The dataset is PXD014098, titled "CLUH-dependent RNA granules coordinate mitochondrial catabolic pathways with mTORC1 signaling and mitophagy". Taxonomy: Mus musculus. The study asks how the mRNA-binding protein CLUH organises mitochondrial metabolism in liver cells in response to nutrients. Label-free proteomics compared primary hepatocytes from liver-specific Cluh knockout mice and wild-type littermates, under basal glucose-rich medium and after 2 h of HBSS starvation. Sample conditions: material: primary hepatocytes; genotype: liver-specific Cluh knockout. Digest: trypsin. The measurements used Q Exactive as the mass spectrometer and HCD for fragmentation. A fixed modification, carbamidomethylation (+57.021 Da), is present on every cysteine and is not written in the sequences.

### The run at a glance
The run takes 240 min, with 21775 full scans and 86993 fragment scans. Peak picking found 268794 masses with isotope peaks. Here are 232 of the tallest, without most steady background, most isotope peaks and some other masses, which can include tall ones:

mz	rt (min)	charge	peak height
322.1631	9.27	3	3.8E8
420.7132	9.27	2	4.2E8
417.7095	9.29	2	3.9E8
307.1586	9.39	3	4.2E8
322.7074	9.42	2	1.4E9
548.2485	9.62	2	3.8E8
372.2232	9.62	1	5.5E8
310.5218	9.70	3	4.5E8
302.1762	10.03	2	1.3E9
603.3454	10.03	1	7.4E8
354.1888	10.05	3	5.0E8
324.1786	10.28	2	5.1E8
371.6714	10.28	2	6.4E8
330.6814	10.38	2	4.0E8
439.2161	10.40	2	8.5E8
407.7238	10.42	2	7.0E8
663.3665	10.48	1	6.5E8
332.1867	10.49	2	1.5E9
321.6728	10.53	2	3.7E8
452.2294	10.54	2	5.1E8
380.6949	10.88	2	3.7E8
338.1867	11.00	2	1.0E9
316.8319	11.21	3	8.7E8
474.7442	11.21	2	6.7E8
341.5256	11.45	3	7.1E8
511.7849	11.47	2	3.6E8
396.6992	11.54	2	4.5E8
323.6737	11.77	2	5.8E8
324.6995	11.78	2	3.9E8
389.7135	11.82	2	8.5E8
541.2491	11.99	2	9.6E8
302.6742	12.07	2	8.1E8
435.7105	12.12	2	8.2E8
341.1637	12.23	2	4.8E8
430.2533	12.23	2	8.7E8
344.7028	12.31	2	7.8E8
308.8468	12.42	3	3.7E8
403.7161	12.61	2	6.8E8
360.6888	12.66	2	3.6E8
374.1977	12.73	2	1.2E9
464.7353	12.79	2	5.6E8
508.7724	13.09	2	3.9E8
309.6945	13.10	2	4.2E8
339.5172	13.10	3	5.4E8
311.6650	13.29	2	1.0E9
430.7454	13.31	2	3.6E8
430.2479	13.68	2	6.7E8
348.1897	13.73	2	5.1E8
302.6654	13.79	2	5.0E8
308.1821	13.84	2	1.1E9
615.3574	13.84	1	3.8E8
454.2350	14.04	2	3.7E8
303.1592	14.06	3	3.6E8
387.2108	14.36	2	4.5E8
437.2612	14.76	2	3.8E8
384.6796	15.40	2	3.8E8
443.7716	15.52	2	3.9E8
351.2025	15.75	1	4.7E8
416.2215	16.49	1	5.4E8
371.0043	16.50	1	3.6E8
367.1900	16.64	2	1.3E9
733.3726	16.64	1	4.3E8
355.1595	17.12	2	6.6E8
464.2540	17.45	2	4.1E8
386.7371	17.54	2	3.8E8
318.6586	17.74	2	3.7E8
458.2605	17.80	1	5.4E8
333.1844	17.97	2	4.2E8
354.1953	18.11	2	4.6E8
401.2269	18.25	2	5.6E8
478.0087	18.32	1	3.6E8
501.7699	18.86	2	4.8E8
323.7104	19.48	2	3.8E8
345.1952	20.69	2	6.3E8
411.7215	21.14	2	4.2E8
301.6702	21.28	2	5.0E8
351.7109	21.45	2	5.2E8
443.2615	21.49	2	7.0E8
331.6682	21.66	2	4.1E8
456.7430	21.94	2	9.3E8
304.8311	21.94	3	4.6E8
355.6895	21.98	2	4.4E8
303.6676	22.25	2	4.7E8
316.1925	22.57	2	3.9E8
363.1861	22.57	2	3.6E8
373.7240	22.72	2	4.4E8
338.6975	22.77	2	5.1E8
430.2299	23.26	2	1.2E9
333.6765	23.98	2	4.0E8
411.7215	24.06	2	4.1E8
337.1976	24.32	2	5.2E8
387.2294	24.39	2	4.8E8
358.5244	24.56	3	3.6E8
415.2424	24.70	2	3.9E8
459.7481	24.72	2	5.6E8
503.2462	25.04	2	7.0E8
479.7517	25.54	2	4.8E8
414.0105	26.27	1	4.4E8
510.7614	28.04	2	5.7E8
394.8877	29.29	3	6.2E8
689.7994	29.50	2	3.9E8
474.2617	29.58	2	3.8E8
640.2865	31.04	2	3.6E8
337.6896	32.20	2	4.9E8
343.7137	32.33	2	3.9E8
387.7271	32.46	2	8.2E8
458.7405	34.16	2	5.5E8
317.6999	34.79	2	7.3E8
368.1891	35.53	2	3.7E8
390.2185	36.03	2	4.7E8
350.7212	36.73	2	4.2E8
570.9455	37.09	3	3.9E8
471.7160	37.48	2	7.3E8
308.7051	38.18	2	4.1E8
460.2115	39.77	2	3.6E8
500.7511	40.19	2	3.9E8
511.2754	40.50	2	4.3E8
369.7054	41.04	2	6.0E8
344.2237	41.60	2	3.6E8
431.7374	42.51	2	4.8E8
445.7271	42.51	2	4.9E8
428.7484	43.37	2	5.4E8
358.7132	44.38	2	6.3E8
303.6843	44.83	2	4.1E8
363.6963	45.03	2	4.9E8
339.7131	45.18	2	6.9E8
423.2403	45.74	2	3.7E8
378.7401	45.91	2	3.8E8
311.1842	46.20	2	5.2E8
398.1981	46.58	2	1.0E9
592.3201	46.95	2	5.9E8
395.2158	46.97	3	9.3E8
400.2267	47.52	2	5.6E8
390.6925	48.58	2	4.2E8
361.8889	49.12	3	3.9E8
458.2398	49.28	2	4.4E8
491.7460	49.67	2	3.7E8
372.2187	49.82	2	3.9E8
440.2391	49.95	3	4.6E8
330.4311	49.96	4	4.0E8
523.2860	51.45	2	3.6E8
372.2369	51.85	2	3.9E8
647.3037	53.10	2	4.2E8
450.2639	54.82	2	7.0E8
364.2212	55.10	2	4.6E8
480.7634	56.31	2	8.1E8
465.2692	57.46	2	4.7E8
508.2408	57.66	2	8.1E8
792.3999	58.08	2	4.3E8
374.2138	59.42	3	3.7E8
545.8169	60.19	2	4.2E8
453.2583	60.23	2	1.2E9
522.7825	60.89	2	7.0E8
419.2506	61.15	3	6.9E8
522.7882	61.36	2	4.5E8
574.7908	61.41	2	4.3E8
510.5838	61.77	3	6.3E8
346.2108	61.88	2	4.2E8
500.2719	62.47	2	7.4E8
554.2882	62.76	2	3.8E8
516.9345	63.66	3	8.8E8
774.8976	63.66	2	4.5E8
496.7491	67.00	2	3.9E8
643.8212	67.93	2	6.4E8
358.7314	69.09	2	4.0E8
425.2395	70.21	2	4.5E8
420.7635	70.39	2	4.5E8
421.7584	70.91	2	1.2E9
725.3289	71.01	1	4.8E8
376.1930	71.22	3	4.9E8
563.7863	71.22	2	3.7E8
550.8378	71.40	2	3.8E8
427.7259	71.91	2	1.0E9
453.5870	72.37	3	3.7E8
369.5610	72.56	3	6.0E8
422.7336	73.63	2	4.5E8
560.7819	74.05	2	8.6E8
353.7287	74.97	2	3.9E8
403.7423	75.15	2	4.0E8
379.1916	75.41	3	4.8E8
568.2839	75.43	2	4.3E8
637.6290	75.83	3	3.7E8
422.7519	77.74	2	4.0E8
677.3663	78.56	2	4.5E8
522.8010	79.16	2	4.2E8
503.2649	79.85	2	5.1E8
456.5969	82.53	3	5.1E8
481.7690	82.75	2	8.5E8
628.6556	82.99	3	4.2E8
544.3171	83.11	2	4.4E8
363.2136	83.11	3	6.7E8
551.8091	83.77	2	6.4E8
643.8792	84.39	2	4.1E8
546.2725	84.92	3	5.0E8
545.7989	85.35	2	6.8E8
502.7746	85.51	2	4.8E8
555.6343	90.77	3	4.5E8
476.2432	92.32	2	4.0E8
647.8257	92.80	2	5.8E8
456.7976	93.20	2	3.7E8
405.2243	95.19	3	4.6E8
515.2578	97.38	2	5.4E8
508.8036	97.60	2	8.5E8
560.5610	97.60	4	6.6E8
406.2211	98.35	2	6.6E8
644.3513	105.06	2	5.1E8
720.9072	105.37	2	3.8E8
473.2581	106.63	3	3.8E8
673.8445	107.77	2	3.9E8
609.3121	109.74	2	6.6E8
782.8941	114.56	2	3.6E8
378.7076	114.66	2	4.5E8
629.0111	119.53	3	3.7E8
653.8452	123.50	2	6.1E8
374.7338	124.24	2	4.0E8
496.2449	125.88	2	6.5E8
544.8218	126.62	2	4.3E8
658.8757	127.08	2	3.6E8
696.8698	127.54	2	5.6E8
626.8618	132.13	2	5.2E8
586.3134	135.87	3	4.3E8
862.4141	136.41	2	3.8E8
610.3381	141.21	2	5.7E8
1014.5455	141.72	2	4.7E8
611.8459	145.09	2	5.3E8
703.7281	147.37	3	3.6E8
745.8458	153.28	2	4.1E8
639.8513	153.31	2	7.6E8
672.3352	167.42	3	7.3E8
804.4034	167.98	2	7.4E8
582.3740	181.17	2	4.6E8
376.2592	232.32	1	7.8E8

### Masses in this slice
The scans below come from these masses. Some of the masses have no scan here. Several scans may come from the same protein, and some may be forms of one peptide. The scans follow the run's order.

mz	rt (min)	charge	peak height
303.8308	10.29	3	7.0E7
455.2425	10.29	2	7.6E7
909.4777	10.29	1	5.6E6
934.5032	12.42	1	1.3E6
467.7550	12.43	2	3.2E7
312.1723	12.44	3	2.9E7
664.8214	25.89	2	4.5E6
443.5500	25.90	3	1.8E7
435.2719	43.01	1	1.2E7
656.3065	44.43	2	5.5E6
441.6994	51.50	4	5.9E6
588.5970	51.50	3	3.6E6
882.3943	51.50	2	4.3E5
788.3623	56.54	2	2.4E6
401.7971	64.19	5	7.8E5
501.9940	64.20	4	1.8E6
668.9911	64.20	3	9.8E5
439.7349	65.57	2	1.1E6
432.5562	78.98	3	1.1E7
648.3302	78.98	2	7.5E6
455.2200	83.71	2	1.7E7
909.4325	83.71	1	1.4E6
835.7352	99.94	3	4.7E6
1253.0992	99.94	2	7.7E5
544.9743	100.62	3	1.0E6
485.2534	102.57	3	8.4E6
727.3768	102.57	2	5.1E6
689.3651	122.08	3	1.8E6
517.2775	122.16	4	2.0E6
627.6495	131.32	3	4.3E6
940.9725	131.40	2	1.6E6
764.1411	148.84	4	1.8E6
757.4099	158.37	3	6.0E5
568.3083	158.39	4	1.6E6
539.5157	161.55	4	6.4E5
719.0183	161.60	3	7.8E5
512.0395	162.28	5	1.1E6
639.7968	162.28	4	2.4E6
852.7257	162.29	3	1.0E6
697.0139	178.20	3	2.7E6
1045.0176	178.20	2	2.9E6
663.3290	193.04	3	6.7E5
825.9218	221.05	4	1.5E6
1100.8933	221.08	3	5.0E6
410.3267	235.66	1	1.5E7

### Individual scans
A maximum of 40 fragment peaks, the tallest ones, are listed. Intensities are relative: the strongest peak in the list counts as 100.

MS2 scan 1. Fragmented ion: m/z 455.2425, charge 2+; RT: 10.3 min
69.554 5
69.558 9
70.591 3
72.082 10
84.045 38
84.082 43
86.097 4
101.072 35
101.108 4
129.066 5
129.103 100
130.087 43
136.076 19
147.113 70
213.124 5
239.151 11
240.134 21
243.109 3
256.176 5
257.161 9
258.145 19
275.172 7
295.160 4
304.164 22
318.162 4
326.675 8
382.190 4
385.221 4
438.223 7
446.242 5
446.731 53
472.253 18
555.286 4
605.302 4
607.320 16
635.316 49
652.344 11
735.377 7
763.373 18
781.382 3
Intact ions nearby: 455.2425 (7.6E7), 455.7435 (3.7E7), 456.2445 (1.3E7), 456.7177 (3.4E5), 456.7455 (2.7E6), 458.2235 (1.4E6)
Top candidate: VRESYQK
Conf.: fairly confident, 95%
Competing matches: none
Source protein: NAD(P) transhydrogenase, mitochondrial (Nnt, Q61941)
What each peak is: 147.113: y1+ | 275.172: y2+ | 256.176: b2+ | 385.221: b3+ | 472.253: b4+ | 635.316: b5+ | 318.162: b5++ | 763.373: b6+ | 382.190: b6++ | 129.103: y1-H2O+ | 130.087: y1-NH3+ | 257.161: y2-H2O+ | 258.145: y2-NH3+ | 239.151: b2-NH3+ | 607.320: a5+ | 735.377: a6+ | 446.242: precursor-H2O++ | 446.731: precursor-NH3++ | 72.082: immonium V | 84.045: immonium E-H2O | 84.082: immonium K-NH3 | 101.072: immonium Q | 101.108: immonium K | 136.076: immonium Y

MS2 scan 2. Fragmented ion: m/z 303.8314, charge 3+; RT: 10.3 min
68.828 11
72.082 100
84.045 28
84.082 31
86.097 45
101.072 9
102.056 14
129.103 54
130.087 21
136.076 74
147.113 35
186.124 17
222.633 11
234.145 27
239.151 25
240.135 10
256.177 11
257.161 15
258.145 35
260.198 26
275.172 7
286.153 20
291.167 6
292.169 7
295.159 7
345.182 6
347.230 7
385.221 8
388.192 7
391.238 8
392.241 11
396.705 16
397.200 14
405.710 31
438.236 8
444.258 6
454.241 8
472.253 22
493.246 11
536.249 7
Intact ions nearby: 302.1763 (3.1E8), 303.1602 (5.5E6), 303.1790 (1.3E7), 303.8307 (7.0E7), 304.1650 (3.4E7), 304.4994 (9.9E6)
Same neutral mass as scan 1, in a different charge state and at about the same time. The peaks in common include that scan's b2+, b3+, b4+, y1+ and y2+.
Top candidate: VRESYQK
Conf.: confident, 99%
Competing matches: none
Source protein: NAD(P) transhydrogenase, mitochondrial (Nnt, Q61941)
What each peak is: 147.113: y1+ | 275.172: y2+ | 438.236: y3+ | 405.710: y6++ | 256.177: b2+ | 385.221: b3+ | 472.253: b4+ | 129.103: y1-H2O+ | 130.087: y1-NH3+ | 257.161: y2-H2O+ | 258.145: y2-NH3+ | 396.705: y6-H2O++ | 397.200: y6-NH3++ | 239.151: b2-NH3+ | 454.241: b4-H2O+ | 444.258: a4+ | 286.153: int RE | 536.249: int RESY | 72.082: immonium V | 84.045: immonium E-H2O | 84.082: immonium K-NH3 | 101.072: immonium Q | 102.056: immonium E | 136.076: immonium Y

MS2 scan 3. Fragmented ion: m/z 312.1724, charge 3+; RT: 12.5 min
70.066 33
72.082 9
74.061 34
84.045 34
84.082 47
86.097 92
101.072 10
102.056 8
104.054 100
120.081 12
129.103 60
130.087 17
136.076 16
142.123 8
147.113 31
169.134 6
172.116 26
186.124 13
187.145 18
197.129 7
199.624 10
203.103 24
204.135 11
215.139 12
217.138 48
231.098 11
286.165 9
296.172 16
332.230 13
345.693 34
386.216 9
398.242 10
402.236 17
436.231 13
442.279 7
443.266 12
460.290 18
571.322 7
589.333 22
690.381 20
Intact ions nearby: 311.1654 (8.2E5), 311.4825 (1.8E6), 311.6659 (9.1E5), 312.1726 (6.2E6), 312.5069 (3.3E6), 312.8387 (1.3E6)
Top candidate: MLTEQGKK
Conf.: confident, 98%
Competing matches: none
Source protein: NAD(P) transhydrogenase, mitochondrial (Nnt, Q61941)
What each peak is: 147.113: y1+ | 74.061: y1++ | 332.230: y3+ | 460.290: y4+ | 589.333: y5+ | 690.381: y6+ | 345.693: y6++ | 402.236: y7++ | 129.103: y1-H2O+ | 130.087: y1-NH3+ | 442.279: y4-H2O+ | 443.266: y4-NH3+ | 571.322: y5-H2O+ | 286.165: y5-H2O++ | 217.138: a2+ | 186.124: int GK | 187.145: int LT-CO | 197.129: int LT-H2O | 203.103: int TE-CO | 215.139: int LT | 231.098: int TE | 84.045: immonium E-H2O | 84.082: immonium K-NH3 | 86.097: immonium L/I | 101.072: immonium Q | 102.056: immonium E | 104.054: immonium M

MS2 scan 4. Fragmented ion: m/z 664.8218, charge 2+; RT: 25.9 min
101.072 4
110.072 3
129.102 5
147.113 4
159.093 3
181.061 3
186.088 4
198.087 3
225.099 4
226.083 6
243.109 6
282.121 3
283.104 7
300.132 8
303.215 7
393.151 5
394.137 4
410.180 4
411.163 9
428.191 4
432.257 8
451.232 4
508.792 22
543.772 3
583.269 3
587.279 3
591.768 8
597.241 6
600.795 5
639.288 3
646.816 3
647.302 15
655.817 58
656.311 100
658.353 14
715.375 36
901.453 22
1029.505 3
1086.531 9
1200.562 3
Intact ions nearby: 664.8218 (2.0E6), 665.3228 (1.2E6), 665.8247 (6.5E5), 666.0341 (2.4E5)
Top candidate: QNGQWGPEERK
Conf.: confident, 99%
Competing matches: none
Source protein: Galectin-9 (Lgals9, O08573)
What each peak is: 147.113: y1+ | 303.215: y2+ | 432.257: y3+ | 658.353: y5+ | 715.375: y6+ | 901.453: y7+ | 451.232: y7++ | 1029.505: y8+ | 1086.531: y9+ | 543.772: y9++ | 600.795: y10++ | 243.109: b2+ | 300.132: b3+ | 428.191: b4+ | 591.768: b10++ | 129.102: y1-H2O+ | 225.099: b2-H2O+ | 226.083: b2-NH3+ | 282.121: b3-H2O+ | 283.104: b3-NH3+ | 410.180: b4-H2O+ | 411.163: b4-NH3+ | 597.241: b5-NH3+ | 101.072: a1+ | 655.817: precursor-H2O++ | 656.311: precursor-NH3++ | 186.088: int GQ | 159.093: immonium W

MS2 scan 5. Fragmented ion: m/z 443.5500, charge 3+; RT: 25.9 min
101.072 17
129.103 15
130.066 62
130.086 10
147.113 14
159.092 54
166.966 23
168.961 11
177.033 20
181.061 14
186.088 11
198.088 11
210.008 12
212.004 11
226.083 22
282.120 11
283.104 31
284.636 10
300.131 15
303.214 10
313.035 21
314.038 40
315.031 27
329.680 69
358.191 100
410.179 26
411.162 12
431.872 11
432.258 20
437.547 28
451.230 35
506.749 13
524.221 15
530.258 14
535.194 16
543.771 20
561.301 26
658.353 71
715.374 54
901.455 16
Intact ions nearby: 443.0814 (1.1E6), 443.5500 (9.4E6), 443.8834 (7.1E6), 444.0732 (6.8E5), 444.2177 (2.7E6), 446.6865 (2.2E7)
The same neutral mass as scan 4, in a different charge state and at about the same time. The peaks in common include scan 4's y1+, y2+, y3+, y5+, y6+, y7+, y7++ and y9++.
Top candidate: QNGQWGPEERK
Conf.: confident, 99%
Competing matches: none
Source protein: Galectin-9 (Lgals9, O08573)
What each peak is: 147.113: y1+ | 303.214: y2+ | 432.258: y3+ | 561.301: y4+ | 658.353: y5+ | 329.680: y5++ | 715.374: y6+ | 358.191: y6++ | 901.455: y7+ | 451.230: y7++ | 543.771: y9++ | 300.131: b3+ | 129.103: y1-H2O+ | 130.086: y1-NH3+ | 506.749: y8-NH3++ | 226.083: b2-NH3+ | 282.120: b3-H2O+ | 283.104: b3-NH3+ | 410.179: b4-H2O+ | 411.162: b4-NH3+ | 101.072: a1+ | 437.547: precursor-H2O+++ | 186.088: int GQ | 159.092: immonium W

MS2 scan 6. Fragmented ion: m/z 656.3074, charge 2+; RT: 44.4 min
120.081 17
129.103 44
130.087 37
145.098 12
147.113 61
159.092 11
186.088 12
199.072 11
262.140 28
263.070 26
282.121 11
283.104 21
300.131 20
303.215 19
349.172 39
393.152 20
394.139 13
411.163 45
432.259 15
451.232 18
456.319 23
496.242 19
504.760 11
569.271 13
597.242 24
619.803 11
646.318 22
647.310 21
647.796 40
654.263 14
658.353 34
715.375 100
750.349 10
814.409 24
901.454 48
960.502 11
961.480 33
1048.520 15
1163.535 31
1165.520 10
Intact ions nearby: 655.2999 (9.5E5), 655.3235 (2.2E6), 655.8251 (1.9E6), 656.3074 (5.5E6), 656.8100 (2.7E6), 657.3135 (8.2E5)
Against scan 5, this peptide measures about 17.03 Da lighter. Recurring here: that scan's y1+, y2+, y3+, y5+, y6+, y7+ and y7++. Moved by the same mass: that scan's b3+ to 283.104.
Top candidate: (pyro)-QNGQWGPEERK
Conf.: confident, 99%
Competing matches: none
Source protein: Galectin-9 (Lgals9, O08573)
What each peak is: 147.113: y1+ | 303.215: y2+ | 432.259: y3+ | 658.353: y5+ | 715.375: y6+ | 901.454: y7+ | 451.232: y7++ | 283.104: b3+ | 411.163: b4+ | 597.242: b5+ | 654.263: b6+ | 129.103: y1-H2O+ | 130.087: y1-NH3+ | 393.152: b4-H2O+ | 394.139: b4-NH3+ | 647.310: precursor-H2O++ | 647.796: precursor-NH3++ | 186.088: int GQ | 300.131: int NGQ | 159.092: immonium W

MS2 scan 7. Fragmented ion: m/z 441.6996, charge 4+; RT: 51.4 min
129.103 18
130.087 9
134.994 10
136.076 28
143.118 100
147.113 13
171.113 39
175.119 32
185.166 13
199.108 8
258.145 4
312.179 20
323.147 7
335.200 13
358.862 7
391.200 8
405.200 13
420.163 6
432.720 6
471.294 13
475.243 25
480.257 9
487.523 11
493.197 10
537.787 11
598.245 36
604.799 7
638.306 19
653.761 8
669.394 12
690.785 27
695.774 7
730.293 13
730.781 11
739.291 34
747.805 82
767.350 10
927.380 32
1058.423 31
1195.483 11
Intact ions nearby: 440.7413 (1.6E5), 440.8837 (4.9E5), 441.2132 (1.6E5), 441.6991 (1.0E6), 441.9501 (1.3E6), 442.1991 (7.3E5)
Top candidate: VAVNGQHMCEYYHR
Conf.: confident, 99%
Competing matches: none
Source protein: Galectin-9 (Lgals9, O08573)
What each peak is: 175.119: y1+ | 312.179: y2+ | 475.243: y3+ | 638.306: y4+ | 767.350: y5+ | 927.380: y6+ | 1058.423: y7+ | 1195.483: y8+ | 598.245: y8++ | 690.785: y10++ | 747.805: y11++ | 171.113: b2+ | 653.761: y9-NH3++ | 739.291: y11-NH3++ | 143.118: a2+ | 323.147: int GQH | 136.076: immonium Y

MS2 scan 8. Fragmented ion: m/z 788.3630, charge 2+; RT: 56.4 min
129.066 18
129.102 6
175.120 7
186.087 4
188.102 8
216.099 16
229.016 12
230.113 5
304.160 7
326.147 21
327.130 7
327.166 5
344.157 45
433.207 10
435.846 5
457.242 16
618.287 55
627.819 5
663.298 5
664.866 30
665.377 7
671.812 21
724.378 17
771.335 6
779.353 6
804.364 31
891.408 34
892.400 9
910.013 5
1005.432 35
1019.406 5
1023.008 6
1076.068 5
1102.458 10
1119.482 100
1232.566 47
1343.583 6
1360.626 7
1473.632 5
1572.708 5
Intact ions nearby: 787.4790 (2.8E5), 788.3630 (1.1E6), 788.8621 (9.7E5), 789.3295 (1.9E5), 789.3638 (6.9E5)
Top candidate: NTQINNSWGQEER
Conf.: confident, 99%
Competing matches: none
Source protein: Galectin-9 (Lgals9, O08573)
What each peak is: 175.120: y1+ | 304.160: y2+ | 433.207: y3+ | 618.287: y5+ | 804.364: y6+ | 891.408: y7+ | 1005.432: y8+ | 1119.482: y9+ | 1232.566: y10+ | 1360.626: y11+ | 216.099: b2+ | 344.157: b3+ | 457.242: b4+ | 1102.458: y9-NH3+ | 1343.583: y11-NH3+ | 671.812: y11-H2O++ | 326.147: b3-H2O+ | 327.130: b3-NH3+ | 188.102: a2+ | 779.353: precursor-H2O++ | 186.087: int GQ | 230.113: int TQ

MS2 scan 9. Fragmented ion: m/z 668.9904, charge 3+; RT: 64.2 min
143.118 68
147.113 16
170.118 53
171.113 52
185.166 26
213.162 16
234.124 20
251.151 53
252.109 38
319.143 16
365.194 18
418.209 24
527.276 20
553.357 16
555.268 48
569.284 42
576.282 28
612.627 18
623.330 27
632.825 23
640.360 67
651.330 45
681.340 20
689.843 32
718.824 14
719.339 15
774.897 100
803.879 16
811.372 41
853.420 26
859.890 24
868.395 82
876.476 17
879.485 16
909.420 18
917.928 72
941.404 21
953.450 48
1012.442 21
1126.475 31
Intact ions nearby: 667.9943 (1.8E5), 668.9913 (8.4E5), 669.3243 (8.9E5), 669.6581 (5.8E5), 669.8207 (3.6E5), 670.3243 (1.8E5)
Relative to scan 7, the neutral mass is about 241.18 Da heavier. Recurring here: that scan's b2+. Shifted by that mass, divided by the ion's charge: scan 7's y2+ to 553.357 (y4+ here), y4+ to 879.485 (y6+ here), y8++ to 718.824 (y10++ here), y10++ to 811.372 (y12++ here), y11++ to 868.395 (y13++ here).
Top candidate: VAVNGQHMCEYYHRLK
Conf.: confident, 99%
Competing matches: none
Source protein: Galectin-9 (Lgals9, O08573)
What each peak is: 147.113: y1+ | 553.357: y4+ | 879.485: y6+ | 718.824: y10++ | 811.372: y12++ | 868.395: y13++ | 917.928: y14++ | 953.450: y15++ | 171.113: b2+ | 1126.475: b10+ | 859.890: y13-NH3++ | 909.420: y14-NH3++ | 143.118: a2+

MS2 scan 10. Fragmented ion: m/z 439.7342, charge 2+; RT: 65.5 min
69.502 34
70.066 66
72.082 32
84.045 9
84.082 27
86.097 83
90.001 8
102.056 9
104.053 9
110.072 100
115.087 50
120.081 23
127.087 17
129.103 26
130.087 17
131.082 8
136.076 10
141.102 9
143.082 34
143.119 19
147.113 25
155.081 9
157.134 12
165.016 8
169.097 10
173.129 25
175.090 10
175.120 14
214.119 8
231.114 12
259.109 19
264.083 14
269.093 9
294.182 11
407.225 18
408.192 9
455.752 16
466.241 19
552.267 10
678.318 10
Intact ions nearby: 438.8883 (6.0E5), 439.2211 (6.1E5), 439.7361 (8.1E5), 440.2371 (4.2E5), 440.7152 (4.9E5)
Top candidate: AAALEQ(deam)FK
Conf.: fairly confident, 95%
Competing matches: none
Source protein: NAD(P) transhydrogenase, mitochondrial (Nnt, Q61941)
What each peak is: 147.113: y1+ | 294.182: y2+ | 552.267: y4+ | 143.082: b2+ | 214.119: b3+ | 129.103: y1-H2O+ | 130.087: y1-NH3+ | 115.087: a2+ | 84.045: immonium E-H2O | 84.082: immonium K-NH3 | 86.097: immonium L/I | 102.056: immonium E | 120.081: immonium F

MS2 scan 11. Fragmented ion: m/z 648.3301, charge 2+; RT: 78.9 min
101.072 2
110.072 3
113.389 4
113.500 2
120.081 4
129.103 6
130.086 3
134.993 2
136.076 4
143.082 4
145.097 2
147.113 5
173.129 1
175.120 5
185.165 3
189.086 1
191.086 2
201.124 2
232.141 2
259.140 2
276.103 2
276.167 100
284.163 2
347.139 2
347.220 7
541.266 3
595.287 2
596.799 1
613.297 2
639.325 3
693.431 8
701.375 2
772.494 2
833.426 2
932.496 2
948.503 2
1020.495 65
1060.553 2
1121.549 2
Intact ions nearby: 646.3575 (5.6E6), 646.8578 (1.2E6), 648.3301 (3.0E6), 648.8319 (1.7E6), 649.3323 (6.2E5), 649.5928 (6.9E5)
Top candidate: SMGAVVRGFDTR
Conf.: fairly confident, 90%
Competing matches: none
Source protein: NAD(P) transhydrogenase, mitochondrial (Nnt, Q61941)
What each peak is: 175.120: y1+ | 276.167: y2+ | 595.287: y5+ | 276.103: b3+ | 347.139: b4+ | 701.375: b7+ | 1020.495: b10+ | 1121.549: b11+ | 259.140: y2-NH3+ | 833.426: y7-NH3+ | 932.496: y8-NH3+ | 1060.553: y10-NH3+ | 191.086: a2+ | 639.325: precursor-H2O++ | 120.081: immonium F

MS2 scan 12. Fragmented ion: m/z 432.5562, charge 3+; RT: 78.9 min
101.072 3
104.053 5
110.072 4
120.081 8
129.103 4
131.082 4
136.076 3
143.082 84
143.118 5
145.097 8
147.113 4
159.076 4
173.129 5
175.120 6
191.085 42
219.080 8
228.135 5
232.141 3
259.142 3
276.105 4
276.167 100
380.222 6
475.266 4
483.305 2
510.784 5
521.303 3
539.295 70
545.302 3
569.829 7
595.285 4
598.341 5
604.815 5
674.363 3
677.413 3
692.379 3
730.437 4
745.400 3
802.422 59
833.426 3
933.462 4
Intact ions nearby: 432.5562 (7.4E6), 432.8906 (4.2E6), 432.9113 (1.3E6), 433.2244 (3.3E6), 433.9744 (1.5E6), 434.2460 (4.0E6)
The same neutral mass as scan 11, at another charge and at about the same time. Recurring here: scan 11's b3+, y1+, y2+ and y5+.
Top candidate: SMGAVVRGFDTR
Conf.: confident, 99%
Competing matches: none
Source protein: NAD(P) transhydrogenase, mitochondrial (Nnt, Q61941)
What each peak is: 175.120: y1+ | 276.167: y2+ | 595.285: y5+ | 475.266: y8++ | 510.784: y9++ | 539.295: y10++ | 604.815: y11++ | 219.080: b2+ | 276.105: b3+ | 259.142: y2-NH3+ | 833.426: y7-NH3+ | 191.085: a2+ | 228.135: int GAV | 104.053: immonium M | 120.081: immonium F

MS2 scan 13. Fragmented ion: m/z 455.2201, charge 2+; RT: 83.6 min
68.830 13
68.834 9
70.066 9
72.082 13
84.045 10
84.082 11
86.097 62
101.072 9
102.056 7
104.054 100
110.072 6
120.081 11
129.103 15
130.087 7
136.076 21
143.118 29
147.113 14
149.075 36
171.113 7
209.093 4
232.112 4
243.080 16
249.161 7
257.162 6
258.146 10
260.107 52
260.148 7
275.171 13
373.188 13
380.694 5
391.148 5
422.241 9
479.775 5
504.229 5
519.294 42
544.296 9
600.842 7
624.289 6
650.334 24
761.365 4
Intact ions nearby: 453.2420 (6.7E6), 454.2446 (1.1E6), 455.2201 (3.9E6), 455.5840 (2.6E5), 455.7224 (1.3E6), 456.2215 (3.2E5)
Top candidate: MQMPFQK
Conf.: confident, 99%
Competing matches: none
Source protein: Galectin-9 (Lgals9, O08573)
What each peak is: 147.113: y1+ | 275.171: y2+ | 422.241: y3+ | 519.294: y4+ | 260.148: y4++ | 650.334: y5+ | 260.107: b2+ | 391.148: b3+ | 129.103: y1-H2O+ | 130.087: y1-NH3+ | 257.162: y2-H2O+ | 258.146: y2-NH3+ | 761.365: y6-NH3+ | 243.080: b2-NH3+ | 232.112: a2+ | 373.188: int PFQ | 504.229: int QMPF | 70.066: immonium P | 84.045: immonium Q-NH3 | 84.082: immonium K-NH3 | 101.072: immonium Q | 104.054: immonium M | 120.081: immonium F

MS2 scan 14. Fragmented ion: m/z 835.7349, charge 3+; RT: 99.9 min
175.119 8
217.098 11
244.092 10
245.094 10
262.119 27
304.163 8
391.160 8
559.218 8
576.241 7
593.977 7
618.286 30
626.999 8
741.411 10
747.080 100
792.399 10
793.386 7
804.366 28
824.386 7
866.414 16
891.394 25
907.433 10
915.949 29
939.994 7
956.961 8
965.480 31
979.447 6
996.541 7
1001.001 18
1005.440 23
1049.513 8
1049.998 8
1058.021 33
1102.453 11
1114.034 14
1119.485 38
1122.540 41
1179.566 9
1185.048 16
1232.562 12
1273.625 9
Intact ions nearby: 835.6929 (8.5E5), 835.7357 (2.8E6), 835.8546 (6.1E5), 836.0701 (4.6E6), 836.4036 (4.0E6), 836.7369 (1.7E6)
Against scan 8, this peptide measures about 929.47 Da heavier. The peaks in common include scan 8's y1+, y2+, y5+, y6+, y7+, y8+, y9+ and y10+. Shifted by that mass: that scan's b3+ to 1273.625 (b11+ here).
Top candidate: FNENAVVRNTQINNSWGQEER
Conf.: confident, 99%
Competing matches: none
Source protein: Galectin-9 (Lgals9, O08573)
What each peak is: 175.119: y1+ | 304.163: y2+ | 618.286: y5+ | 804.366: y6+ | 891.394: y7+ | 1005.440: y8+ | 1119.485: y9+ | 1232.562: y10+ | 866.414: y14++ | 915.949: y15++ | 965.480: y16++ | 1001.001: y17++ | 1058.021: y18++ | 1122.540: y19++ | 1179.566: y20++ | 262.119: b2+ | 391.160: b3+ | 576.241: b5+ | 1273.625: b11+ | 1102.453: y9-NH3+ | 907.433: y15-NH3++ | 956.961: y16-NH3++ | 1049.513: y18-NH3++ | 1114.034: y19-NH3++ | 245.094: b2-NH3+ | 559.218: b5-NH3+ | 244.092: int NE

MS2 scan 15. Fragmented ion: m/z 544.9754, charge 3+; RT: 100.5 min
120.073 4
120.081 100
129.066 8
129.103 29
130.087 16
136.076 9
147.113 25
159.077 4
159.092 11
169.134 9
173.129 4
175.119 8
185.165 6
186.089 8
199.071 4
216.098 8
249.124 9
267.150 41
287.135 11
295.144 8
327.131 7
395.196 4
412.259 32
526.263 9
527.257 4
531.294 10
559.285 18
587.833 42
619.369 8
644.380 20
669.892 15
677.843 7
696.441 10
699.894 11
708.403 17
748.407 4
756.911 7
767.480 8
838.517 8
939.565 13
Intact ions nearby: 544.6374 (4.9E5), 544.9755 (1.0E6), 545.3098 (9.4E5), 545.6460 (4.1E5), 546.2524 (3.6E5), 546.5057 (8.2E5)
Top candidate: FFTGQITAAGKVPPAK
Conf.: confident, 99%
Competing matches: none
Source protein: NAD(P) transhydrogenase, mitochondrial (Nnt, Q61941)
What each peak is: 147.113: y1+ | 412.259: y4+ | 696.441: y7+ | 767.480: y8+ | 838.517: y9+ | 939.565: y10+ | 619.369: y13++ | 669.892: y14++ | 295.144: b2+ | 129.103: y1-H2O+ | 130.087: y1-NH3+ | 267.150: a2+ | 129.066: int AG | 159.077: int TG | 186.089: int GQ | 249.124: int FT | 287.135: int TGQ | 120.081: immonium F

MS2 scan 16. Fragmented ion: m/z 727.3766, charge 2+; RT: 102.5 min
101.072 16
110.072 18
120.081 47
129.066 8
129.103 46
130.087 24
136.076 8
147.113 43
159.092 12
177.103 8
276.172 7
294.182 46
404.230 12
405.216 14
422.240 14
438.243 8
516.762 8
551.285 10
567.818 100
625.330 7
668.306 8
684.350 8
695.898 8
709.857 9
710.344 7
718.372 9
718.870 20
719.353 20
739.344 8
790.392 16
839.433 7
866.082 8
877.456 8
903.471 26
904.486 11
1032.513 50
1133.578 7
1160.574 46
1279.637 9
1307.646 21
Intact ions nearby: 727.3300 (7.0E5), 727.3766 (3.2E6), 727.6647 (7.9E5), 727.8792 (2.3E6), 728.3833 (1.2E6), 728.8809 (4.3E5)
Top candidate: GFDTRAAALEQFK
Conf.: confident, 99%
Competing matches: none
Source protein: NAD(P) transhydrogenase, mitochondrial (Nnt, Q61941)
What each peak is: 147.113: y1+ | 294.182: y2+ | 422.240: y3+ | 551.285: y4+ | 567.818: y10++ | 625.330: y11++ | 719.353: b7+ | 790.392: b8+ | 903.471: b9+ | 1032.513: b10+ | 516.762: b10++ | 1160.574: b11+ | 1307.646: b12+ | 129.103: y1-H2O+ | 130.087: y1-NH3+ | 276.172: y2-H2O+ | 404.230: y3-H2O+ | 405.216: y3-NH3+ | 177.103: a2+ | 718.372: precursor-H2O++ | 718.870: precursor-NH3++ | 101.072: immonium Q | 120.081: immonium F

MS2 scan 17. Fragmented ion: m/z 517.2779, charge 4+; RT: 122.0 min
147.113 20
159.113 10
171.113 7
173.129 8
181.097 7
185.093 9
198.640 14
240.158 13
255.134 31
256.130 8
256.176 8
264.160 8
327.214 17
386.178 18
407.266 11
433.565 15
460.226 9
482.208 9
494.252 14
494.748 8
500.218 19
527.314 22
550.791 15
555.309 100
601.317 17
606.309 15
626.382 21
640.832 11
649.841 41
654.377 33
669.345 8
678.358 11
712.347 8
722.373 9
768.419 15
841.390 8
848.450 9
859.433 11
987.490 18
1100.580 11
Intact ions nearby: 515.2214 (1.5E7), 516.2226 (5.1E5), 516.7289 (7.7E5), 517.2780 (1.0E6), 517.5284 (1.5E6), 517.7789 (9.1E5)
Top candidate: VRAPMVNPTLGAHEADFLK
Conf.: confident, 99%
Competing matches: none
Source protein: NAD(P) transhydrogenase, mitochondrial (Nnt, Q61941)
What each peak is: 147.113: y1+ | 407.266: y3+ | 722.373: y6+ | 859.433: y7+ | 987.490: y9+ | 494.252: y9++ | 1100.580: y10+ | 550.791: y10++ | 601.317: y11++ | 649.841: y12++ | 433.565: y12+++ | 256.176: b2+ | 327.214: b3+ | 555.309: b5+ | 654.377: b6+ | 768.419: b7+ | 640.832: y12-H2O++ | 848.450: b8-NH3+ | 527.314: a5+ | 626.382: a6+ | 171.113: int LG

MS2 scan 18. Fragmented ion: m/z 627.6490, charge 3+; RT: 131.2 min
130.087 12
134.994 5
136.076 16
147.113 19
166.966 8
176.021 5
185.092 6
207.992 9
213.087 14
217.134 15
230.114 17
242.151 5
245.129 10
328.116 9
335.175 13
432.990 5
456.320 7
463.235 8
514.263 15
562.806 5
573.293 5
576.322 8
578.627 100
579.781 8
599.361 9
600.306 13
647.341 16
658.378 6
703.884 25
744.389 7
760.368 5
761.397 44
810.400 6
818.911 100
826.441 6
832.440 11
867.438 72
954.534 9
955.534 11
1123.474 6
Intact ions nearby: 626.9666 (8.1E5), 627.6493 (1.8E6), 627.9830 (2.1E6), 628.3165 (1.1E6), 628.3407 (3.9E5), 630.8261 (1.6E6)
Top candidate: FPDDLYRAAGAQIQGMK
Conf.: confident, 99%
Competing matches: none
Source protein: NAD(P) transhydrogenase, mitochondrial (Nnt, Q61941)
What each peak is: 147.113: y1+ | 335.175: y3+ | 463.235: y4+ | 576.322: y5+ | 832.440: y8+ | 647.341: y12++ | 703.884: y13++ | 761.397: y14++ | 818.911: y15++ | 867.438: y16++ | 578.627: y16+++ | 245.129: b2+ | 130.087: y1-NH3+ | 810.400: y15-NH3++ | 217.134: a2+ | 185.092: int PD-CO | 213.087: int PD | 242.151: int QI | 328.116: int PDD | 760.368: int PDDLYR | 136.076: immonium Y

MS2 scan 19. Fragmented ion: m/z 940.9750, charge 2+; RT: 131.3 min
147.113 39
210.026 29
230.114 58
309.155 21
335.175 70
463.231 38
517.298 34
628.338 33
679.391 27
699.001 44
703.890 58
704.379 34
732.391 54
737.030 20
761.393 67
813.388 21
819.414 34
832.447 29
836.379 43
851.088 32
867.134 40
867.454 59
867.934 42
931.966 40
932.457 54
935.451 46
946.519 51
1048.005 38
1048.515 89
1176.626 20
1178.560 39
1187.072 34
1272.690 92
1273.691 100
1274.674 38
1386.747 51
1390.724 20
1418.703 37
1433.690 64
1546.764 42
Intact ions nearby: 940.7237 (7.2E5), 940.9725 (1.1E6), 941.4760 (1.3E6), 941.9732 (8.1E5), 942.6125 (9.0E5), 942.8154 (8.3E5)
Same neutral mass as scan 18, in a different charge state and at about the same time. Shared peaks include scan 18's y1+, y3+, y4+, y8+, y13++ and y14++.
Top candidate: FPDDLYRAAGAQIQGMK
Conf.: fairly confident, 90%
Competing matches: none
Source protein: NAD(P) transhydrogenase, mitochondrial (Nnt, Q61941)
What each peak is: 147.113: y1+ | 335.175: y3+ | 463.231: y4+ | 704.379: y6+ | 832.447: y8+ | 703.890: y13++ | 761.393: y14++ | 1418.703: b13+ | 1546.764: b14+ | 867.934: b16++ | 931.966: precursor-H2O++ | 932.457: precursor-NH3++

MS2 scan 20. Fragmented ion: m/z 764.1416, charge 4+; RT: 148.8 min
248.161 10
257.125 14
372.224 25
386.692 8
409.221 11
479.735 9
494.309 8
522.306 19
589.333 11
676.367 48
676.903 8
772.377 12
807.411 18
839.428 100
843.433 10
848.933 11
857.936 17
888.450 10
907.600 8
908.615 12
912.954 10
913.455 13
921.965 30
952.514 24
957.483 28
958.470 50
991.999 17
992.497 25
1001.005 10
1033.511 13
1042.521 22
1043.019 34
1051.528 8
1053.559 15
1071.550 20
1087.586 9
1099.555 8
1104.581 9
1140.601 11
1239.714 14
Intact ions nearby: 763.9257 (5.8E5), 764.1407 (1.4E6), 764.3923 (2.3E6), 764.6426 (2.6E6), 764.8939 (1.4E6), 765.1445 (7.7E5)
Top candidate: GITHIGYTDLPSRMATQASTLYSNNITK
Conf.: confident, 99%
Competing matches: none
Source protein: NAD(P) transhydrogenase, mitochondrial (Nnt, Q61941)
What each peak is: 248.161: y2+ | 589.333: y5+ | 676.367: y6+ | 839.428: y7+ | 952.514: y8+ | 1053.559: y9+ | 1140.601: y10+ | 991.999: y18++ | 409.221: b4+ | 522.306: b5+ | 843.433: b8+ | 958.470: b9+ | 479.735: b9++ | 1071.550: b10+ | 807.411: b15++ | 857.936: b16++ | 921.965: b17++ | 957.483: b18++ | 1001.005: b19++ | 1051.528: b20++ | 848.933: b16-H2O++ | 912.954: b17-H2O++ | 913.455: b17-NH3++ | 1042.521: b20-H2O++ | 1043.019: b20-NH3++ | 1099.555: b21-NH3++ | 494.309: a5+ | 992.497: y18++ M+1

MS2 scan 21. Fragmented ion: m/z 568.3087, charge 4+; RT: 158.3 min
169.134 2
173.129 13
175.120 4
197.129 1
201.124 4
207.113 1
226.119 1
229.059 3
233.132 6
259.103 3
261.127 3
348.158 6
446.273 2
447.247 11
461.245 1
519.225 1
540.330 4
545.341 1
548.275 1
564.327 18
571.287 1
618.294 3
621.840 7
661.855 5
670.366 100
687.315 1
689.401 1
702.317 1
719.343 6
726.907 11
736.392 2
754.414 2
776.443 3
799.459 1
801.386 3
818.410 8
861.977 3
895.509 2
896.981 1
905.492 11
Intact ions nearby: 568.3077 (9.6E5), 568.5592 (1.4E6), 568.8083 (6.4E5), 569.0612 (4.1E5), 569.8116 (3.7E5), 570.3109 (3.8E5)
Top candidate: SIM(ox)ISGNVLPDATRFHINLR
Conf.: confident, 99%
Competing matches: none
Source protein: Galectin-9 (Lgals9, O08573)
What each peak is: 175.120: y1+ | 799.459: y6+ | 564.327: y9++ | 621.840: y10++ | 670.366: y11++ | 447.247: y11+++ | 726.907: y12++ | 776.443: y13++ | 861.977: y15++ | 905.492: y16++ | 201.124: b2+ | 348.158: b3+ | 461.245: b4+ | 548.275: b5+ | 719.343: b7+ | 818.410: b8+ | 736.392: b14++ | 661.855: y11-NH3++ | 896.981: y16-NH3++ | 702.317: b7-NH3+ | 754.414: b8-CH4SO+ | 801.386: b8-NH3+ | 173.129: a2+ | 233.132: int IM(ox)-CO | 259.103: int SGN | 261.127: int IM(ox)

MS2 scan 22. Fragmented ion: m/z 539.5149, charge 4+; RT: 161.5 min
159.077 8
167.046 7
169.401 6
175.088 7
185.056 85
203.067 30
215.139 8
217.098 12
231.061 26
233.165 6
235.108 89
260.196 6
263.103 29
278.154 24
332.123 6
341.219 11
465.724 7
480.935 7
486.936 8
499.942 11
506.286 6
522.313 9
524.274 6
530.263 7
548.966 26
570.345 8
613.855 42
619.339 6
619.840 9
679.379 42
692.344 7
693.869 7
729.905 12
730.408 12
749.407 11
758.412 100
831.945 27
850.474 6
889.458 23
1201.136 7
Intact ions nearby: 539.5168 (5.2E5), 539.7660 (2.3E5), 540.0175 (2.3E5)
Top candidate: DDFDFGTMSHVIRGTVVMK
Conf.: confident, 99%
Competing matches: none
Source protein: NAD(P) transhydrogenase, mitochondrial (Nnt, Q61941)
What each peak is: 278.154: y2+ | 570.345: y10++ | 613.855: y11++ | 679.379: y12++ | 729.905: y13++ | 486.936: y13+++ | 758.412: y14++ | 831.945: y15++ | 889.458: y16++ | 231.061: b2+ | 749.407: y14-H2O++ | 203.067: a2+ | 159.077: int GT | 235.108: int DF-CO | 263.103: int DF | 730.408: y13++ M+1

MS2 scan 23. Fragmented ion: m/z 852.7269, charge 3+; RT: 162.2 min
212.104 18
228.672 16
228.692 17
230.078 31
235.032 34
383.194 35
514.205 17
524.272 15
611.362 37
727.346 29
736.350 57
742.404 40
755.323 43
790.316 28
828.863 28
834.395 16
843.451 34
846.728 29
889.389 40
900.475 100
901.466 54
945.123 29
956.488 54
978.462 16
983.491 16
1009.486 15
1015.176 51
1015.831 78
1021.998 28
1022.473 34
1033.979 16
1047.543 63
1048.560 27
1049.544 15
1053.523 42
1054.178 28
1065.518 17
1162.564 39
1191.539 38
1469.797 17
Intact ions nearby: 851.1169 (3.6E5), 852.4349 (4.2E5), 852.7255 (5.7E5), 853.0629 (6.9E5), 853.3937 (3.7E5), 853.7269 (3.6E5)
Top candidate: DNFHFEVKDDFDFGTMSHVIR
Conf.: confident, 99%
Competing matches: none
Source protein: NAD(P) transhydrogenase, mitochondrial (Nnt, Q61941)
What each peak is: 611.362: y5+ | 742.404: y6+ | 843.451: y7+ | 900.475: y8+ | 1047.543: y9+ | 524.272: y9++ | 1162.564: y10+ | 834.395: y14++ | 1021.998: y17++ | 727.346: y18+++ | 230.078: b2+ | 514.205: b4+ | 790.316: b6+ | 889.389: b7+ | 755.323: b12++ | 828.863: b13++ | 1191.539: b20++ | 846.728: precursor-H2O+++

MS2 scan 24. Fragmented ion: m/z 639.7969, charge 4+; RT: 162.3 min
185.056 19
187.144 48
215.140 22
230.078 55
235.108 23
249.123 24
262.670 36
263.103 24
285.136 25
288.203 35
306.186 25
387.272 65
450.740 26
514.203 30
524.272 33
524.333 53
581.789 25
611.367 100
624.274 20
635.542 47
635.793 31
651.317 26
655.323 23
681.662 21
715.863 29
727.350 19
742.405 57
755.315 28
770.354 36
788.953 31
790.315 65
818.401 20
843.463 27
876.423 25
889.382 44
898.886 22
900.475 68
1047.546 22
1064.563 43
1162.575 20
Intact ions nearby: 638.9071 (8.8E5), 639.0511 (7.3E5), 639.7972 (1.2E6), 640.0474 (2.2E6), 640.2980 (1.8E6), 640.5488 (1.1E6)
Same neutral mass as scan 23, at another charge and at about the same time. Recurring here: that scan's y5+, y6+, y7+, y8+, y9+, y9++, y10+ and y18+++.
Top candidate: DNFHFEVKDDFDFGTMSHVIR
Conf.: confident, 99%
Competing matches: none
Source protein: NAD(P) transhydrogenase, mitochondrial (Nnt, Q61941)
What each peak is: 288.203: y2+ | 387.272: y3+ | 524.333: y4+ | 262.670: y4++ | 611.367: y5+ | 306.186: y5++ | 742.405: y6+ | 843.463: y7+ | 900.475: y8+ | 450.740: y8++ | 1047.546: y9+ | 524.272: y9++ | 1162.575: y10+ | 581.789: y10++ | 655.323: y11++ | 770.354: y13++ | 681.662: y17+++ | 727.350: y18+++ | 230.078: b2+ | 514.203: b4+ | 790.315: b6+ | 889.382: b7+ | 624.274: b10++ | 755.315: b12++ | 898.886: b15-H2O++ | 635.542: precursor-NH3++++ | 235.108: int DF-CO | 263.103: int DF | 285.136: int FH | 635.793: precursor-NH3++++ M+1

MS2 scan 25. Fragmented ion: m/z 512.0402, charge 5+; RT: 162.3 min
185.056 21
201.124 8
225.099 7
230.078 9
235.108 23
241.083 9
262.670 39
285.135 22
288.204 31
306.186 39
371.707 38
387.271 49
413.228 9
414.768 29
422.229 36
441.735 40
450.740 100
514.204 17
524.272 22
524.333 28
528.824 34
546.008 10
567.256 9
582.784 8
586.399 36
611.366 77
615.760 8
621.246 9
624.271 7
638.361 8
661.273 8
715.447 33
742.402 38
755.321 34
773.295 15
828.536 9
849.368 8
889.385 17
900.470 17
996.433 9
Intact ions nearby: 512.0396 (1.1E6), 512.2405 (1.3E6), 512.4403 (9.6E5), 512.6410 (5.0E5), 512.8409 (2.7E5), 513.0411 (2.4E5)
Same neutral mass as scan 23, in a different charge state and at about the same time. The peaks in common include scan 23's b2+, b4+, b7+, b12++, y5+, y6+, y8+ and y9++.
Top candidate: DNFHFEVKDDFDFGTMSHVIR
Conf.: confident, 99%
Competing matches: none
Source protein: NAD(P) transhydrogenase, mitochondrial (Nnt, Q61941)
What each peak is: 288.204: y2+ | 387.271: y3+ | 524.333: y4+ | 262.670: y4++ | 611.366: y5+ | 306.186: y5++ | 742.402: y6+ | 371.707: y6++ | 422.229: y7++ | 900.470: y8+ | 450.740: y8++ | 524.272: y9++ | 230.078: b2+ | 514.204: b4+ | 661.273: b5+ | 889.385: b7+ | 624.271: b10++ | 755.321: b12++ | 413.228: y7-H2O++ | 441.735: y8-H2O++ | 773.295: b6-NH3+ | 615.760: b10-NH3++ | 225.099: int SH | 285.135: int FH

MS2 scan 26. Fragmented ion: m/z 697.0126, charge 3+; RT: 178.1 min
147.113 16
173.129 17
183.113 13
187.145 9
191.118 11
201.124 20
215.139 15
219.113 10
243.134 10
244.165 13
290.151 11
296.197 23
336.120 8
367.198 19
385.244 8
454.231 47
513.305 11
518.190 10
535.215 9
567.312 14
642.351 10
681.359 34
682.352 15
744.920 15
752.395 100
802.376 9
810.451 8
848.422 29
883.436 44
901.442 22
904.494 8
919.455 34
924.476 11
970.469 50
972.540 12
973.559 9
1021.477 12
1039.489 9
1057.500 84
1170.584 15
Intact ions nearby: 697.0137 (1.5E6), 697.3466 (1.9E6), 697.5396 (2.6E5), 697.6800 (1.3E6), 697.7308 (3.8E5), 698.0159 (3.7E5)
Top candidate: VTIAQGYDALSSMANISGYK
Conf.: confident, 99%
Competing matches: none
Source protein: NAD(P) transhydrogenase, mitochondrial (Nnt, Q61941)
What each peak is: 147.113: y1+ | 367.198: y3+ | 454.231: y4+ | 567.312: y5+ | 681.359: y6+ | 752.395: y7+ | 883.436: y8+ | 970.469: y9+ | 1057.500: y10+ | 1170.584: y11+ | 201.124: b2+ | 385.244: b4+ | 513.305: b5+ | 848.422: b8+ | 919.455: b9+ | 1039.489: y10-H2O+ | 183.113: b2-H2O+ | 296.197: b3-H2O+ | 901.442: b9-H2O+ | 173.129: a2+ | 187.145: int TI-CO | 215.139: int TI | 336.120: int GYD

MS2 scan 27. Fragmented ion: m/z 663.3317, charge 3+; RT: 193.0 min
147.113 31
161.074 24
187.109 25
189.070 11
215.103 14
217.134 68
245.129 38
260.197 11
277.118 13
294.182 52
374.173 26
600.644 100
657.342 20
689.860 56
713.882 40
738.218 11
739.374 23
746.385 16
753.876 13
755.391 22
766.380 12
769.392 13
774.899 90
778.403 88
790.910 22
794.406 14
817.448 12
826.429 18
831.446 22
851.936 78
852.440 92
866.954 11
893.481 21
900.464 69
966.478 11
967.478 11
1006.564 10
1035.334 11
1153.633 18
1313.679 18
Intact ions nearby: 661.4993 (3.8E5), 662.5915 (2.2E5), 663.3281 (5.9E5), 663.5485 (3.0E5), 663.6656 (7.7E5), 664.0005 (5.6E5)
Top candidate: GMPFELCFLVQRSEFK
Conf.: confident, 99%
Competing matches: none
Source protein: Galectin-9 (Lgals9, O08573)
What each peak is: 147.113: y1+ | 294.182: y2+ | 794.406: y6+ | 893.481: y7+ | 1006.564: y8+ | 1153.633: y9+ | 1313.679: y10+ | 657.342: y10++ | 713.882: y11++ | 778.403: y12++ | 851.936: y13++ | 900.464: y14++ | 600.644: y14+++ | 189.070: b2+ | 769.392: y12-H2O++ | 161.074: a2+ | 217.134: int PF-CO | 245.129: int PF | 277.118: int FE | 374.173: int PFE | 852.440: y13++ M+1

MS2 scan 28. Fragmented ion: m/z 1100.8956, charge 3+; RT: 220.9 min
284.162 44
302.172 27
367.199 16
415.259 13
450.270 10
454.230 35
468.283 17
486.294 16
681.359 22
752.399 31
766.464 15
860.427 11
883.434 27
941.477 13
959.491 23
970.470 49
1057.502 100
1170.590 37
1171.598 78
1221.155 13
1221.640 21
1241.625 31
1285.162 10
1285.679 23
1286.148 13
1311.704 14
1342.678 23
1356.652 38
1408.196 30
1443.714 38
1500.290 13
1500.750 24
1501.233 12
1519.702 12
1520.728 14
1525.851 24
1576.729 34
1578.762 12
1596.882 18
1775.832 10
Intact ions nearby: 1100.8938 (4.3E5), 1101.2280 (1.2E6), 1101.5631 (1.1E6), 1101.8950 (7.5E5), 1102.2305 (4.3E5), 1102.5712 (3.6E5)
Against scan 26, the neutral mass is about 1211.65 Da heavier. The peaks in common include scan 26's y3+, y4+, y6+, y7+, y8+, y9+, y10+ and y11+. Moved by the same mass: that scan's b4+ to 1596.882 (b15+ here).
Top candidate: TTVLAMDQVPRVTIAQGYDALSSMANISGYK
Conf.: confident, 99%
Competing matches: none
Source protein: NAD(P) transhydrogenase, mitochondrial (Nnt, Q61941)
What each peak is: 367.199: y3+ | 454.230: y4+ | 284.162: y5++ | 681.359: y6+ | 752.399: y7+ | 883.434: y8+ | 970.470: y9+ | 1057.502: y10+ | 1170.590: y11+ | 1241.625: y12+ | 1356.652: y13+ | 1576.729: y15+ | 1775.832: y17+ | 1171.598: y22++ | 1285.162: y24++ | 1342.678: y25++ | 1408.196: y26++ | 1443.714: y27++ | 302.172: b3+ | 415.259: b4+ | 486.294: b5+ | 860.427: b8+ | 959.491: b9+ | 1311.704: b12+ | 1525.851: b14+ | 1596.882: b15+ | 468.283: b5-H2O+ | 941.477: b9-H2O+

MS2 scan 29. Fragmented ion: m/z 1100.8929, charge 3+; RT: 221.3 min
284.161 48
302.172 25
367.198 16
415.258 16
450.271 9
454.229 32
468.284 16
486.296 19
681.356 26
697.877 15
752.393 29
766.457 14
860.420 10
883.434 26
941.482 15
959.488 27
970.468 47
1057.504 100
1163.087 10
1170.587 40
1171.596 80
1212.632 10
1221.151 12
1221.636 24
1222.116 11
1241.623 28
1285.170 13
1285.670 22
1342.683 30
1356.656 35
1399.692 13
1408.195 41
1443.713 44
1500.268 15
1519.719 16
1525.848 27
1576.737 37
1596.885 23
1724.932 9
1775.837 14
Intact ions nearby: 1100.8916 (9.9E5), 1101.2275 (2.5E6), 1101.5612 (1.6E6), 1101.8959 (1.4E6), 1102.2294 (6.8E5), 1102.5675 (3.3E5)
Same precursor as scan 28 and at about the same time. The peaks in common include scan 28's y13+, y15+, y17+, y22++, y24++, y25++, y26++ and y27++.
Top candidate: TTVLAMDQVPRVTIAQGYDALSSMANISGYK
Conf.: confident, 99%
Competing matches: none
Source protein: NAD(P) transhydrogenase, mitochondrial (Nnt, Q61941)
What each peak is: 367.198: y3+ | 454.229: y4+ | 284.161: y5++ | 681.356: y6+ | 752.393: y7+ | 883.434: y8+ | 970.468: y9+ | 1057.504: y10+ | 1170.587: y11+ | 1241.623: y12+ | 1356.656: y13+ | 1519.719: y14+ | 1576.737: y15+ | 1775.837: y17+ | 1171.596: y22++ | 1221.151: y23++ | 1285.170: y24++ | 1342.683: y25++ | 1408.195: y26++ | 1443.713: y27++ | 1500.268: y28++ | 302.172: b3+ | 415.258: b4+ | 486.296: b5+ | 860.420: b8+ | 959.488: b9+ | 1212.632: b11+ | 1525.848: b14+ | 1596.885: b15+ | 1724.932: b16+ | 1163.087: y22-NH3++ | 1399.692: y26-NH3++ | 468.284: b5-H2O+ | 941.482: b9-H2O+ | 697.877: b13-H2O++ | 1285.670: y24++ M+1

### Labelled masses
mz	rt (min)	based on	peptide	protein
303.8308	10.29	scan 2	VRESYQK	Nnt
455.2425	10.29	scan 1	VRESYQK	Nnt
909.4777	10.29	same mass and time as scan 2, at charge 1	VRESYQK	Nnt
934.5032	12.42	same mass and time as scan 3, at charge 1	MLTEQGKK	Nnt
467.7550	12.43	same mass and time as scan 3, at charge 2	MLTEQGKK	Nnt
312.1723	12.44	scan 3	MLTEQGKK	Nnt
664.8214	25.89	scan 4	QNGQWGPEERK	Lgals9
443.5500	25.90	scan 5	QNGQWGPEERK	Lgals9
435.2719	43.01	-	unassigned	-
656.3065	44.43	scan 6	(pyro)-QNGQWGPEERK	Lgals9
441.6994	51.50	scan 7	VAVNGQHMCEYYHR	Lgals9
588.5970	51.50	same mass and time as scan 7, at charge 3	VAVNGQHMCEYYHR	Lgals9
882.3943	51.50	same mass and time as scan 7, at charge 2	VAVNGQHMCEYYHR	Lgals9
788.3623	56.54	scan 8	NTQINNSWGQEER	Lgals9
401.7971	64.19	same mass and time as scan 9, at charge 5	VAVNGQHMCEYYHRLK	Lgals9
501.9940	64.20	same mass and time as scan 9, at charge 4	VAVNGQHMCEYYHRLK	Lgals9
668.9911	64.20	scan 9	VAVNGQHMCEYYHRLK	Lgals9
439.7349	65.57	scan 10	AAALEQ(deam)FK	Nnt
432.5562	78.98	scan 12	SMGAVVRGFDTR	Nnt
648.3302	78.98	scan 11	SMGAVVRGFDTR	Nnt
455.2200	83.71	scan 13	MQMPFQK	Lgals9
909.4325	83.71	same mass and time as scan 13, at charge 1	MQMPFQK	Lgals9
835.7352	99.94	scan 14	FNENAVVRNTQINNSWGQEER	Lgals9
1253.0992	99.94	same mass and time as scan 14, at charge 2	FNENAVVRNTQINNSWGQEER	Lgals9
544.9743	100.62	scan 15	FFTGQITAAGKVPPAK	Nnt
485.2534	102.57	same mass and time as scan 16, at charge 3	GFDTRAAALEQFK	Nnt
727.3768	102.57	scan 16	GFDTRAAALEQFK	Nnt
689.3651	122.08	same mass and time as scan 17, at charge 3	VRAPMVNPTLGAHEADFLK	Nnt
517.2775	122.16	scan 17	VRAPMVNPTLGAHEADFLK	Nnt
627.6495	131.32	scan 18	FPDDLYRAAGAQIQGMK	Nnt
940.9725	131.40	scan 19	FPDDLYRAAGAQIQGMK	Nnt
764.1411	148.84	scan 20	GITHIGYTDLPSRMATQASTLYSNNITK	Nnt
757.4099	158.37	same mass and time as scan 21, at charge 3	SIM(ox)ISGNVLPDATRFHINLR	Lgals9
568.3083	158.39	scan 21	SIM(ox)ISGNVLPDATRFHINLR	Lgals9
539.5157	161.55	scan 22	DDFDFGTMSHVIRGTVVMK	Nnt
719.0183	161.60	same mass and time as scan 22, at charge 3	DDFDFGTMSHVIRGTVVMK	Nnt
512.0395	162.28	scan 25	DNFHFEVKDDFDFGTMSHVIR	Nnt
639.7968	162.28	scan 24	DNFHFEVKDDFDFGTMSHVIR	Nnt
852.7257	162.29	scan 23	DNFHFEVKDDFDFGTMSHVIR	Nnt
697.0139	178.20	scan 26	VTIAQGYDALSSMANISGYK	Nnt
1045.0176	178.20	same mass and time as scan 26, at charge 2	VTIAQGYDALSSMANISGYK	Nnt
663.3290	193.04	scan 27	GMPFELCFLVQRSEFK	Lgals9
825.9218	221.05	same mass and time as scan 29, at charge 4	TTVLAMDQVPRVTIAQGYDALSSMANISGYK	Nnt
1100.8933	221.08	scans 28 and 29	TTVLAMDQVPRVTIAQGYDALSSMANISGYK	Nnt
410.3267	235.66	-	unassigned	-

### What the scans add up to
- Scans 1, 2, 3, 10, 11, 12, 15, 16, 17, 18, 19, 20, 22, 23, 24, 25, 26, 28 and 29: 13 peptides of NAD(P) transhydrogenase, mitochondrial (Nnt, Q61941). These scans cover residues 101-117, 128-146, 172-202, 214-229, 248-267, 367-394, 404-430, 950-957 and 1080-1086 of its 1086 residues.
- Scans 4, 5, 6, 7, 8, 9, 13, 14, 21 and 27: 8 peptides of Galectin-9 (Lgals9, O08573). These scans cover residues 77-110, 238-257, 270-290 and 317-332 of its 353 residues.